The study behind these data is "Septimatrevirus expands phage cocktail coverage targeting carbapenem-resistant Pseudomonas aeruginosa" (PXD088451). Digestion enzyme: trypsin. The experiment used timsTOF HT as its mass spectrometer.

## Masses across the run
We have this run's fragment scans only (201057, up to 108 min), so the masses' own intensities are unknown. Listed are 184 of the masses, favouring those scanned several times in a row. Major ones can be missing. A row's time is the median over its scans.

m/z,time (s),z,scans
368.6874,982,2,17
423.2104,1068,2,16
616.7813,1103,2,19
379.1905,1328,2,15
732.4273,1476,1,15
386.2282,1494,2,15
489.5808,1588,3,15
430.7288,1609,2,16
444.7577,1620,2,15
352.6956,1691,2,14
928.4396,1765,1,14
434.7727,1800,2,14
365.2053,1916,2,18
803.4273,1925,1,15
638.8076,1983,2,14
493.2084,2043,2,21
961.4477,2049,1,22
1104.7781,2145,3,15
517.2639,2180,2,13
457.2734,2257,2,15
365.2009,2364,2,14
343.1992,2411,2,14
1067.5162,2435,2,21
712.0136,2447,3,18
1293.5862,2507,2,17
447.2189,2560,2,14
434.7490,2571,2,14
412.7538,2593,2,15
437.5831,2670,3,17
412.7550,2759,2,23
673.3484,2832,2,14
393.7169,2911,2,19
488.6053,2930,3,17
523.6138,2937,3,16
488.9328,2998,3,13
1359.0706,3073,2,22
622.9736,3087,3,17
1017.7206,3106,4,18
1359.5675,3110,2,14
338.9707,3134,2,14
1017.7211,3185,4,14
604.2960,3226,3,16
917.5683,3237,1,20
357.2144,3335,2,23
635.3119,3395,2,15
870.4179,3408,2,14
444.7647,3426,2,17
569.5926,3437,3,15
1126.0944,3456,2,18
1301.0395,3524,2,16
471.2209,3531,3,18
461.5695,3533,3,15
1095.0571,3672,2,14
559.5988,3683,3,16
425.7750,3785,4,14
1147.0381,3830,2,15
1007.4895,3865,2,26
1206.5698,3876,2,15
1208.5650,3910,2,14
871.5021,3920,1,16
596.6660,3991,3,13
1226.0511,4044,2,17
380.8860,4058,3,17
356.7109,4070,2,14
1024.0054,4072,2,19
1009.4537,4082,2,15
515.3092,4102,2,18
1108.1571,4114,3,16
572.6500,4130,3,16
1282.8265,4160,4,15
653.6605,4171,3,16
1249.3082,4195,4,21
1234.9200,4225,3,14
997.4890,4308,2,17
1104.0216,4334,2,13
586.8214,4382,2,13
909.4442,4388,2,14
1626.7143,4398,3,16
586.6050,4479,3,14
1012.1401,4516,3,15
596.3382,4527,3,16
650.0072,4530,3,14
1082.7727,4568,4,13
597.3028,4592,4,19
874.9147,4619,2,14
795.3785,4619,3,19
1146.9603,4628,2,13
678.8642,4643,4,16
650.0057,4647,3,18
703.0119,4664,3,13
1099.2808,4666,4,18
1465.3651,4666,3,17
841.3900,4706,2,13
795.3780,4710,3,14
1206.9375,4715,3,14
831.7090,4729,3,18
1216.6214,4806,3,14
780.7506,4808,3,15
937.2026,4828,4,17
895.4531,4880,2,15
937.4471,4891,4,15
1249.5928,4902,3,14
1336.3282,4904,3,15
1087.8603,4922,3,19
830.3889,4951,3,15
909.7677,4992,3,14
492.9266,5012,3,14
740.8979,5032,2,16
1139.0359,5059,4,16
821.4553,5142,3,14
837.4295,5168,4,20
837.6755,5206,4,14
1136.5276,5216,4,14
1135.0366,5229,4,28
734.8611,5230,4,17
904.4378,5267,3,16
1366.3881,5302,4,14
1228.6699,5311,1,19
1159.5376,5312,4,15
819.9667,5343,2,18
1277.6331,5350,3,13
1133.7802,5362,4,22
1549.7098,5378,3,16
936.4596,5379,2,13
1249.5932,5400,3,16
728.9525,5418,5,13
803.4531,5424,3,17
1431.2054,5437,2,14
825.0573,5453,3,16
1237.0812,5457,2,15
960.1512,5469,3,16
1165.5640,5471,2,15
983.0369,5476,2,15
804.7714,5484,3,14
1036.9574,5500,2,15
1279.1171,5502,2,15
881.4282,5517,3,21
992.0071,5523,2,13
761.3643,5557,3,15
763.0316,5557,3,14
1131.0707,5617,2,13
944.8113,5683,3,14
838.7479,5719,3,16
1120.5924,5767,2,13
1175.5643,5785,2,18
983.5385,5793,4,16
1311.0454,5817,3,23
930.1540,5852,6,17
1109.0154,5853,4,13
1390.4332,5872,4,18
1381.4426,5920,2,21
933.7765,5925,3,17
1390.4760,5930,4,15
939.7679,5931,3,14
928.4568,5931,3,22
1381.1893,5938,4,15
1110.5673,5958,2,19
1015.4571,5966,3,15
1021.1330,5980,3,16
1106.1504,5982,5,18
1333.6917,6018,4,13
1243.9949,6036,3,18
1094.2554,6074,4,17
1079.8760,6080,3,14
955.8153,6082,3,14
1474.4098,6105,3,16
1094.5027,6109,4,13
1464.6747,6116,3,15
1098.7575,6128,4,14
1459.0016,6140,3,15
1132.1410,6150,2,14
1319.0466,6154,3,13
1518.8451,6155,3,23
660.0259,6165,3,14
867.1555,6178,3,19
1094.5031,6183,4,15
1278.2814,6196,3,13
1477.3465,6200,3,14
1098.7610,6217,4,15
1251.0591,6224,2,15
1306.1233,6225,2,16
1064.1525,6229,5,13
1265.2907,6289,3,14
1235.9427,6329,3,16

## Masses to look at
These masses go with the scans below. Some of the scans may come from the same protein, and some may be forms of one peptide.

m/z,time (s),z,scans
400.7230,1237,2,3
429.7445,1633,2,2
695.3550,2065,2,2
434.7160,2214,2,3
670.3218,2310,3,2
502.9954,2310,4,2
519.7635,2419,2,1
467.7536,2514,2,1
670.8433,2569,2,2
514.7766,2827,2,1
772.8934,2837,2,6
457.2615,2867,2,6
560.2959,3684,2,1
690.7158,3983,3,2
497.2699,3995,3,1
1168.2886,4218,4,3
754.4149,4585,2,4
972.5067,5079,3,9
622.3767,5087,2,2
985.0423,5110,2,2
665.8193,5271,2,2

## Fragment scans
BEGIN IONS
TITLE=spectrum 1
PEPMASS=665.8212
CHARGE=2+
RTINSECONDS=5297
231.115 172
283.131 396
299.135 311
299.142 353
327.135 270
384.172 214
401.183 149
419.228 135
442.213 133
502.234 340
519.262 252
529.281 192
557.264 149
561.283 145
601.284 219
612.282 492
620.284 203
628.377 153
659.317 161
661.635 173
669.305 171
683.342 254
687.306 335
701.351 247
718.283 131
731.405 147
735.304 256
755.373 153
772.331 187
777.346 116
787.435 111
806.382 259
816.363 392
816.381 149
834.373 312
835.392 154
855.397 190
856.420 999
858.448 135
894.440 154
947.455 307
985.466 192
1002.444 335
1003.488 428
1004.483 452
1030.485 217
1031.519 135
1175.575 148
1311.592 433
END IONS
Candidate: VDWTQGFLTTY
Estimated probability: 99%
Other candidates: none in contention
Peaks accounted for: 283.131 (y2), 384.172 (y3), 701.351 (y6), 401.183 (b3), 502.234 (b4), 687.306 (b6), 834.373 (b7), 947.455 (b8), 683.342 (y6-H2O), 612.282 (b5-H2O), 669.305 (b6-H2O), 816.363 (b7-H2O), 1030.485 (b9-H2O), 659.317 (a6), 806.382 (a7), 419.228 (internal GFLT)

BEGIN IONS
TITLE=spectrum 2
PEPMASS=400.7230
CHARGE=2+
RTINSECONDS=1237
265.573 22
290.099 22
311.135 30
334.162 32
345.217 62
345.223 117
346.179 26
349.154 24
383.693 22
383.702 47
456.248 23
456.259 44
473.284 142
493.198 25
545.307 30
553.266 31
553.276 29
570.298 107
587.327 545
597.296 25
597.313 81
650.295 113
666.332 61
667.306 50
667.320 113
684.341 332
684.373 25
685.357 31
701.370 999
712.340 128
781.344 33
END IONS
Candidate: VNNQGLR
Estimated probability: 90%
Other candidates: none in contention
Peaks accounted for: 345.223 (y3), 473.284 (y4), 587.327 (y5), 701.370 (y6), 456.259 (y4-NH3), 570.298 (y5-NH3), 684.341 (y6-NH3), 311.135 (b3-NH3)

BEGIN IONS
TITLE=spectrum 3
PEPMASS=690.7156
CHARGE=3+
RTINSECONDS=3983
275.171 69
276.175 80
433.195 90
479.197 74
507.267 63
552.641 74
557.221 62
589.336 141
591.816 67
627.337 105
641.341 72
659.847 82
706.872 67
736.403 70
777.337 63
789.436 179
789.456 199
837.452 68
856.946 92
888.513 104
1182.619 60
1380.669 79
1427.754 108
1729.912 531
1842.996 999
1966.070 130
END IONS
Candidate: NLLGNLQKGDEVVTSGGIAGK
Estimated probability: 90%
Other candidates: none in contention
Peaks accounted for: 275.171 (y3), 589.336 (y7), 789.456 (y9), 888.513 (y10), 1729.912 (y18), 1842.996 (y19), 1182.619 (b11), 591.816 (b11^2), 641.341 (b12^2), 1427.754 (y15-H2O), 856.946 (y18-NH3^2), 736.403 (b7-NH3)

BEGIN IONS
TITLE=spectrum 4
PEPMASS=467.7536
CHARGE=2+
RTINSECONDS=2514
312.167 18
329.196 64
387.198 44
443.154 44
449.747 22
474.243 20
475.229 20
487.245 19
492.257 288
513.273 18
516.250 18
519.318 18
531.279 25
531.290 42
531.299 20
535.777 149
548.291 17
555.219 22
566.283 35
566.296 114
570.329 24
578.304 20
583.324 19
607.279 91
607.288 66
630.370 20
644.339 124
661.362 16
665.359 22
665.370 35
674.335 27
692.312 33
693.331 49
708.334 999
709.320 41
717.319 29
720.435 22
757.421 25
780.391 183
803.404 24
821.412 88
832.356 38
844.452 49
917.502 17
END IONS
Candidate: LITDYPGR
Estimated probability: 99%
Other candidates: none in contention
Peaks accounted for: 329.196 (y3), 492.257 (y4), 607.288 (y5), 708.334 (y6), 821.412 (y7), 312.167 (y3-NH3), 475.229 (y4-NH3), 803.404 (y7-H2O)
Probable co-eluting peptide: SELPESIKEPDR, charge 3, m/z 467.24; its peaks: 387.198 (y3), 644.339 (y5), 757.421 (y6), 844.452 (y7)

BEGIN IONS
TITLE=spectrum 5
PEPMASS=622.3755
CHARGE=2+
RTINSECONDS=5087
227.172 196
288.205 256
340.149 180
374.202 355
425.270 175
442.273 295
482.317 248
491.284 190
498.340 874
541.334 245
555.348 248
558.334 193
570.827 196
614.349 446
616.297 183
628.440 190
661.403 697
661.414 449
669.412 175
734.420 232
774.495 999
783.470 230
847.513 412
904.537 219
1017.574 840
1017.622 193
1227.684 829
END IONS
Candidate: LLNELYPLLR
Estimated probability: 99%
Other candidates: none in contention
Peaks accounted for: 288.205 (y2), 498.340 (y4), 661.403 (y5), 774.495 (y6), 1017.574 (y8), 227.172 (b2)

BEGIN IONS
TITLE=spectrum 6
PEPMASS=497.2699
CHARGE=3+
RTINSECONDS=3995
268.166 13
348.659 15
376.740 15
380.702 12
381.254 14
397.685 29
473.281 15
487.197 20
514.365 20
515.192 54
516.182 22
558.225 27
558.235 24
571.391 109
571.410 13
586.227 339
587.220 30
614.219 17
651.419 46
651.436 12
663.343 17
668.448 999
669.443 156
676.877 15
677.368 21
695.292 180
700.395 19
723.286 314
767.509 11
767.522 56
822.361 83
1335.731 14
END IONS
Candidate: HDDFAHVPGLILR
Estimated probability: 99%
Other candidates: none in contention
Peaks accounted for: 514.365 (y4), 571.391 (y5), 668.448 (y6), 767.509 (y7), 676.877 (y12^2), 515.192 (b4), 586.227 (b5), 723.286 (b6), 822.361 (b7), 651.419 (y6-NH3), 1335.731 (y12-NH3), 487.197 (a4), 558.235 (a5), 695.292 (a6), 268.166 (internal PGL), 381.254 (internal PGLI)

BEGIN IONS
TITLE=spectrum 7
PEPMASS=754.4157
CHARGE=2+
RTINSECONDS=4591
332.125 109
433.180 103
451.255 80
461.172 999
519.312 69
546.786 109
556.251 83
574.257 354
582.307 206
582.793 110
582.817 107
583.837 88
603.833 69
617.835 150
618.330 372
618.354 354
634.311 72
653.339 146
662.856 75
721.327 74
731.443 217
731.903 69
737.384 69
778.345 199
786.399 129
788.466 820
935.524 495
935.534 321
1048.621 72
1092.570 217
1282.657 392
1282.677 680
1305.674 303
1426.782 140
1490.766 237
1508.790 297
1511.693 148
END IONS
Candidate: no reliable match

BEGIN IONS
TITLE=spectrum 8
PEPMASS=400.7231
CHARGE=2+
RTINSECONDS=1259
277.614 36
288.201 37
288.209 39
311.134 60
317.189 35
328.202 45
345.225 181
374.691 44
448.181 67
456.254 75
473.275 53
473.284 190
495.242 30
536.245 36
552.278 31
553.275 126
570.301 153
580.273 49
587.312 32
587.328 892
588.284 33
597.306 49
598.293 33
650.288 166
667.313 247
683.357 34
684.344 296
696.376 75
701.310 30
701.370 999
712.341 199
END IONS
Same precursor as scan 2 and at about the same time. Shared peaks include that scan's y3, y4, y5 and y6.
Candidate: VNNQGLR
Estimated probability: 98%
Other candidates: none in contention
Peaks accounted for: 288.201 (y2), 345.225 (y3), 473.284 (y4), 587.328 (y5), 701.370 (y6), 328.202 (y3-NH3), 456.254 (y4-NH3), 570.301 (y5-NH3), 684.344 (y6-NH3), 311.134 (b3-NH3)

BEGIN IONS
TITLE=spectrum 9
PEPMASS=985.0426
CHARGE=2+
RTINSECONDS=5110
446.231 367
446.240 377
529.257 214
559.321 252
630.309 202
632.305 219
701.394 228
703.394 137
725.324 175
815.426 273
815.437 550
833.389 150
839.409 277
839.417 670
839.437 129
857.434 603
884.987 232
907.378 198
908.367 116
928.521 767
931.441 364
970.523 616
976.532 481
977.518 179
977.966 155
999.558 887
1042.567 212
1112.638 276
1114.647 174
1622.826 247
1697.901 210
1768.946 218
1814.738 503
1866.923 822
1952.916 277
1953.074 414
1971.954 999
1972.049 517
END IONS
Candidate: SIAEQTNLLALNAAIEAAR
Estimated probability: 99%
Other candidates: none in contention
Peaks accounted for: 446.240 (y4), 559.321 (y5), 701.394 (y7), 815.437 (y8), 928.521 (y9), 999.558 (y10), 1112.638 (y11), 1697.901 (y16), 1768.946 (y17), 884.987 (y17^2), 529.257 (b5), 630.309 (b6), 857.434 (b8), 970.523 (b9), 839.417 (b8-H2O), 976.532 (prec-NH3^2)

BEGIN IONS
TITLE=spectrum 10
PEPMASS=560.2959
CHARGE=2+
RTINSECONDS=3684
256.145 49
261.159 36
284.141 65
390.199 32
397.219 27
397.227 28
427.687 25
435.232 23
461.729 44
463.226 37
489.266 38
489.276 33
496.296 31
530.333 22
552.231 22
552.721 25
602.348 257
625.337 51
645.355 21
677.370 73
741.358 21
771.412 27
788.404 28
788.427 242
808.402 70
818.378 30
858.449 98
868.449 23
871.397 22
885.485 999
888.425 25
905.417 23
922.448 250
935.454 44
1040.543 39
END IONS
Candidate: AYPWLVENK
Estimated probability: 99%
Other candidates: none in contention
Peaks accounted for: 261.159 (y2), 390.199 (y3), 489.266 (y4), 602.348 (y5), 788.427 (y6), 885.485 (y7), 771.412 (y6-NH3), 868.449 (y7-NH3), 256.145 (internal PW-CO), 284.141 (internal PW), 496.296 (internal PWLV), 625.337 (internal PWLVE)

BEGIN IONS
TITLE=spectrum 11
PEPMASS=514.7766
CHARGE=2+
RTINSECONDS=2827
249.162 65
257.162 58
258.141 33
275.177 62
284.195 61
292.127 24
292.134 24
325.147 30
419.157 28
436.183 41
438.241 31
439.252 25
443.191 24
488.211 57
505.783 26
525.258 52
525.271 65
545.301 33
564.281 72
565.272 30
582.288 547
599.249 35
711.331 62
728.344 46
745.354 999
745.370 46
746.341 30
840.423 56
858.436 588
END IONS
Candidate: GLLYGSYQK
Estimated probability: 99%
Other candidates: none in contention
Peaks accounted for: 275.177 (y2), 438.241 (y3), 525.271 (y4), 582.288 (y5), 745.354 (y6), 858.436 (y7), 284.195 (b3), 257.162 (y2-H2O), 258.141 (y2-NH3), 564.281 (y5-H2O), 565.272 (y5-NH3), 840.423 (y7-H2O), 292.127 (internal YQ), 436.183 (internal GSYQ)

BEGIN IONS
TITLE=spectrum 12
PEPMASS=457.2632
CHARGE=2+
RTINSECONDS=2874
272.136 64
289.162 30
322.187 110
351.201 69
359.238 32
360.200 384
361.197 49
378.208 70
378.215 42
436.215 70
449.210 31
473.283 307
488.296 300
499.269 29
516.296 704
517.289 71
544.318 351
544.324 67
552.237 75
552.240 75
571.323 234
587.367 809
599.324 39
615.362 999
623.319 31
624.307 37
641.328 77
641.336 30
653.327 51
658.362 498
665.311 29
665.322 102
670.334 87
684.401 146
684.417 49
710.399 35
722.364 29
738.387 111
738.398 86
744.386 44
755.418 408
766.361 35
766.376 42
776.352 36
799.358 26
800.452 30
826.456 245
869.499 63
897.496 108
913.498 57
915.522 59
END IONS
Candidate: unassigned
Some peaks fit a peptide that may have been co-isolated: VRPYVPNALANR, charge 3, m/z 457.26; its peaks: 289.162 (y2), 360.200 (y3), 473.283 (y4), 516.296 (b4), 544.318 (y5), 615.362 (b5), 658.362 (y6), 755.418 (y7), 826.456 (b7), 897.496 (b8)

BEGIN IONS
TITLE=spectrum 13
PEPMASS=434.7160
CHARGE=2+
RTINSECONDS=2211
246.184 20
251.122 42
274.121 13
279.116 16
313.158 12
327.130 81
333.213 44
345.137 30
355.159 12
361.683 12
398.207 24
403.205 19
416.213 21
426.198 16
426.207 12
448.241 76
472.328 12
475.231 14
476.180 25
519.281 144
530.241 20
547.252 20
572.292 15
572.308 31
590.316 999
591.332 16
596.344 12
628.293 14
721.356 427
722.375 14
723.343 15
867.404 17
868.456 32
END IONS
Candidate: FMAADSVK
Estimated probability: 99%
Other candidates: none in contention
Peaks accounted for: 246.184 (y2), 333.213 (y3), 448.241 (y4), 519.281 (y5), 590.316 (y6), 721.356 (y7), 279.116 (b2), 572.308 (y6-H2O), 251.122 (a2), 426.198 (prec-NH3^2), 274.121 (internal MAA)

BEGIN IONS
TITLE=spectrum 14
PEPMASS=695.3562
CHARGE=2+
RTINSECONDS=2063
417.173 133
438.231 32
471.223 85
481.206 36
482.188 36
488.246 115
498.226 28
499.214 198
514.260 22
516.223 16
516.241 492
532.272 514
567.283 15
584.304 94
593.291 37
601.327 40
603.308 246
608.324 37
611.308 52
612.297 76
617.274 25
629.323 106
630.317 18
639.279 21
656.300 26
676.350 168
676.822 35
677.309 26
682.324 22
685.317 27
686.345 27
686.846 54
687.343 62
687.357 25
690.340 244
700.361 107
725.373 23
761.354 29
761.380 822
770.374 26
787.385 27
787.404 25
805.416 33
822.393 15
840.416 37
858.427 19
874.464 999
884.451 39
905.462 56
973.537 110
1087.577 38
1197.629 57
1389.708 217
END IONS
Candidate: SSQNVIASAPGSSGK
Estimated probability: 99%
Other candidates: none in contention
Peaks accounted for: 532.272 (y6), 603.308 (y7), 690.340 (y8), 761.380 (y9), 874.464 (y10), 973.537 (y11), 1087.577 (y12), 608.324 (y13^2), 417.173 (b4), 516.241 (b5), 629.323 (b6), 700.361 (b7), 787.404 (b8), 858.427 (b9), 514.260 (y6-H2O), 1197.629 (y13-H2O), 498.226 (b5-H2O), 499.214 (b5-NH3), 611.308 (b6-H2O), 612.297 (b6-NH3), 770.374 (b8-NH3), 840.416 (b9-H2O), 488.246 (a5), 601.327 (a6), 686.345 (prec-H2O^2), 686.846 (prec-NH3^2), 687.343 (prec-NH3^2+i)

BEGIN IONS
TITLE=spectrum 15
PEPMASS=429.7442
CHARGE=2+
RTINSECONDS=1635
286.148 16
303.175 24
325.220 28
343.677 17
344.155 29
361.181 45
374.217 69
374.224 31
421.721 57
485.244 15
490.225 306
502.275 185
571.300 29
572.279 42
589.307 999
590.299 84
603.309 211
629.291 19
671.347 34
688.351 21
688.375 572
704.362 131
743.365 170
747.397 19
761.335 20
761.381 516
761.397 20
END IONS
Candidate: GLVSQAQR
Estimated probability: 98%
Other candidates: none in contention
Peaks accounted for: 303.175 (y2), 374.217 (y3), 502.275 (y4), 589.307 (y5), 688.375 (y6), 286.148 (y2-NH3), 485.244 (y4-NH3), 571.300 (y5-H2O), 572.279 (y5-NH3), 671.347 (y6-NH3)

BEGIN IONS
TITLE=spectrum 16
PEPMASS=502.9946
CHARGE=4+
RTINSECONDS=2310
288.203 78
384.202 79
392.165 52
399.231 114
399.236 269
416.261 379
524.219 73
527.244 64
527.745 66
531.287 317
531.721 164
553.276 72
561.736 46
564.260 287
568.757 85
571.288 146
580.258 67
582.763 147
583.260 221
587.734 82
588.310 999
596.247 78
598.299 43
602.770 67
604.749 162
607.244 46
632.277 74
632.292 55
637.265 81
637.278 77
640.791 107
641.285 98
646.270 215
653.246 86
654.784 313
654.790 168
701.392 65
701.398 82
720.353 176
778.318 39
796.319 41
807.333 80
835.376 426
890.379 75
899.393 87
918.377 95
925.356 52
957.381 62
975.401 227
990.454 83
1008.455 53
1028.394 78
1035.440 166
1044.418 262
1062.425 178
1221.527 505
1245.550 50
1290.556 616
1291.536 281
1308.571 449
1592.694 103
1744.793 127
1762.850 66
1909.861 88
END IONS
Candidate: VFHEEEQHQGSIGDQIR
Estimated probability: 99%
Other candidates: none in contention
Peaks accounted for: 288.203 (y2), 416.261 (y3), 531.287 (y4), 588.310 (y5), 701.392 (y6), 1909.861 (y16), 384.202 (b3), 899.393 (b7), 582.763 (b9^2), 1221.527 (b10), 1308.571 (b11), 654.784 (b11^2), 399.236 (y3-NH3), 571.288 (y5-NH3), 1744.793 (y15-H2O), 1290.556 (b11-H2O), 1291.536 (b11-NH3), 646.270 (b11-NH3^2)

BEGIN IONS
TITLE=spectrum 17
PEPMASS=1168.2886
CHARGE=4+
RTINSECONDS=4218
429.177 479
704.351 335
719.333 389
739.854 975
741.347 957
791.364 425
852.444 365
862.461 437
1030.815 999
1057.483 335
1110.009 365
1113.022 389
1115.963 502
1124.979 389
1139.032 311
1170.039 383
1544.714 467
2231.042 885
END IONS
Candidate: no reliable match

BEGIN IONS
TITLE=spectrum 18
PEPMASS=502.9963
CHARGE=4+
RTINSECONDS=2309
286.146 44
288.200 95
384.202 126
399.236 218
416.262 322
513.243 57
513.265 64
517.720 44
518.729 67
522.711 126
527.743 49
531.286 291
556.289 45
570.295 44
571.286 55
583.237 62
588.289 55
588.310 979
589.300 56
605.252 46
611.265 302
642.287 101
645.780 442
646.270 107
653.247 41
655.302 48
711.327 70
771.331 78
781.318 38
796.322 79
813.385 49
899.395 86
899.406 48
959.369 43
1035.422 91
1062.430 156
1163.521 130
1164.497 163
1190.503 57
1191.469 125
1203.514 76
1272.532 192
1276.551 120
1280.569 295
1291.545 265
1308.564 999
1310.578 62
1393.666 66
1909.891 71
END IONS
The same precursor as scan 16 and at about the same time. The peaks in common include scan 16's b3, b7, b11, y2, y3, y4, y5 and y16.
Candidate: VFHEEEQHQGSIGDQIR
Estimated probability: 99%
Other candidates: none in contention
Peaks accounted for: 288.200 (y2), 416.262 (y3), 531.286 (y4), 588.310 (y5), 813.385 (y14^2), 1909.891 (y16), 384.202 (b3), 513.243 (b4), 642.287 (b5), 771.331 (b6), 899.395 (b7), 518.729 (b8^2), 1164.497 (b9), 611.265 (b10^2), 1308.564 (b11), 711.327 (b12^2), 399.236 (y3-NH3), 570.295 (y5-H2O), 571.286 (y5-NH3), 286.146 (y5-NH3^2), 1203.514 (b10-H2O), 1291.545 (b11-NH3), 645.780 (b11-H2O^2), 646.270 (b11-NH3^2), 1280.569 (a11)

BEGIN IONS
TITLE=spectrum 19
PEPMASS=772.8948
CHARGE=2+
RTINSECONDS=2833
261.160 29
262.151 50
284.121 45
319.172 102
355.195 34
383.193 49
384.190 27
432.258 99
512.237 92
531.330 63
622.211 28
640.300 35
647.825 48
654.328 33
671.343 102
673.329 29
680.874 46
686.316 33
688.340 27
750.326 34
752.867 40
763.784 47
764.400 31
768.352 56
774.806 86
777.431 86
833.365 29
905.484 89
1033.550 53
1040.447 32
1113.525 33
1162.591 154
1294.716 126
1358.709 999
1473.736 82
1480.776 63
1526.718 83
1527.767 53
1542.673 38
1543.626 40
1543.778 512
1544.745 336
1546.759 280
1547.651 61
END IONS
Candidate: ADPVEQQM(ox)VVIGSR
Estimated probability: 99%
Other candidates: none in contention
Peaks accounted for: 262.151 (y2), 319.172 (y3), 432.258 (y4), 531.330 (y5), 777.431 (y7), 905.484 (y8), 1033.550 (y9), 1162.591 (y10), 1358.709 (y12), 1473.736 (y13), 284.121 (b3), 383.193 (b4), 512.237 (b5), 640.300 (b6), 768.352 (b7), 1113.525 (b10), 1294.716 (y12-CH4SO), 671.343 (y12-NH3^2), 355.195 (a4)

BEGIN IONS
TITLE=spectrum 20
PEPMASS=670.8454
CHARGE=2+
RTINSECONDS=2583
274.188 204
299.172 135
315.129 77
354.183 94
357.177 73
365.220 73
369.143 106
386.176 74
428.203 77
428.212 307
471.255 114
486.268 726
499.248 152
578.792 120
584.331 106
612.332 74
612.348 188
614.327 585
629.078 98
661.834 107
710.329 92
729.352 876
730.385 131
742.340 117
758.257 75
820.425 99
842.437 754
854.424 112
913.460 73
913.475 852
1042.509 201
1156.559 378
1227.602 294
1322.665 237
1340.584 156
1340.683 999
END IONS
Candidate: IANEALDQPDVR
Estimated probability: 99%
Other candidates: none in contention
Peaks accounted for: 274.188 (y2), 486.268 (y4), 614.327 (y5), 729.352 (y6), 842.437 (y7), 913.475 (y8), 1042.509 (y9), 1156.559 (y10), 1227.602 (y11), 299.172 (b3), 428.212 (b4), 499.248 (b5), 612.332 (b6), 710.329 (b7-NH3), 471.255 (a5), 661.834 (prec-H2O^2), 1340.683 (prec), 315.129 (internal ANE), 357.177 (internal LDQ)

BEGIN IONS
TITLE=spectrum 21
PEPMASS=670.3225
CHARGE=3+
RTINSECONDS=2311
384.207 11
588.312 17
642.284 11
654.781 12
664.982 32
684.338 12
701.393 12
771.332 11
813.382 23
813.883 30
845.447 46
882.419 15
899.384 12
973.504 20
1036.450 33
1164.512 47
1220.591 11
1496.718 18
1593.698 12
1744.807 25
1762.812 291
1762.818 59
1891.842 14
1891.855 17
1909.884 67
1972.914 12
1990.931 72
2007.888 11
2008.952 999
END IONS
The same neutral mass as scan 16, at another charge and at about the same time. Shared peaks include scan 16's b3, b7, b11^2, y5, y6 and y16.
Candidate: VFHEEEQHQGSIGDQIR
Estimated probability: 99%
Other candidates: none in contention
Peaks accounted for: 588.312 (y5), 701.393 (y6), 845.447 (y8), 973.504 (y9), 684.338 (y12^2), 1496.718 (y13), 813.382 (y14^2), 1762.812 (y15), 1909.884 (y16), 384.207 (b3), 642.284 (b5), 771.332 (b6), 899.384 (b7), 1036.450 (b8), 1164.512 (b9), 654.781 (b11^2), 1593.698 (b14), 1744.807 (y15-H2O), 1891.855 (y16-H2O), 2008.952 (prec), 813.883 (y14^2+i)

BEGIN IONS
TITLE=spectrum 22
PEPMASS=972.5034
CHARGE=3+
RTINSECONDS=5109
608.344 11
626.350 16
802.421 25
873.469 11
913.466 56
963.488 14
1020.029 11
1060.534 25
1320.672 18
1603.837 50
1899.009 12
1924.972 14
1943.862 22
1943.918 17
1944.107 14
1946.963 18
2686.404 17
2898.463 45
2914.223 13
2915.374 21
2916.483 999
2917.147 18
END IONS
Candidate: no confident match

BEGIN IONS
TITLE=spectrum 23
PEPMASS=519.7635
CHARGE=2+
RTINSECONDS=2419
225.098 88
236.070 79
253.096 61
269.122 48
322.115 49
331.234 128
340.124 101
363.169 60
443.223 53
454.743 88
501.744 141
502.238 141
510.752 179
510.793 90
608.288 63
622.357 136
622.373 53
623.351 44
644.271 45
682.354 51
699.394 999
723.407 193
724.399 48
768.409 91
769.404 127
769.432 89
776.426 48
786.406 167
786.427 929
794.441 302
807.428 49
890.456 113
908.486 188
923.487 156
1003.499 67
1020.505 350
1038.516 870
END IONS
Candidate: DHSPLWQR
Estimated probability: 60%
Other candidates: another sequence or form, 40%
Peaks accounted for: 699.394 (y5), 786.427 (y6), 923.487 (y7), 253.096 (b2), 340.124 (b3), 768.409 (y6-H2O), 769.404 (y6-NH3), 322.115 (b3-H2O), 225.098 (a2), 510.752 (prec-H2O^2), 1038.516 (prec)
Probable co-eluting peptide: MNATYQALK, charge 2, m/z 520.27; its peaks: 331.234 (y3), 622.357 (y5), 723.407 (y6), 794.441 (y7), 908.486 (y8)

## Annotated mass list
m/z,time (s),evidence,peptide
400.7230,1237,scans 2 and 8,VNNQGLR
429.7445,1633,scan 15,GLVSQAQR
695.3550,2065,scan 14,SSQNVIASAPGSSGK
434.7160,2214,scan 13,FMAADSVK
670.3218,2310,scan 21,VFHEEEQHQGSIGDQIR
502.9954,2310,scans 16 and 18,VFHEEEQHQGSIGDQIR
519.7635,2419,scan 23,DHSPLWQR (uncertain)
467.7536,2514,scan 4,LITDYPGR
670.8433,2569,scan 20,IANEALDQPDVR
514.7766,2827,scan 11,GLLYGSYQK
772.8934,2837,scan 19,ADPVEQQM(ox)VVIGSR
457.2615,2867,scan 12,no label
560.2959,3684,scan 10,AYPWLVENK
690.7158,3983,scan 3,NLLGNLQKGDEVVTSGGIAGK
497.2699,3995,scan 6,HDDFAHVPGLILR
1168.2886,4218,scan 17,no label
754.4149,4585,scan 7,no label
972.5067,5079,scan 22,no label
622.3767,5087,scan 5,LLNELYPLLR
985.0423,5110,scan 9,SIAEQTNLLALNAAIEAAR
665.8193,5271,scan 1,VDWTQGFLTTY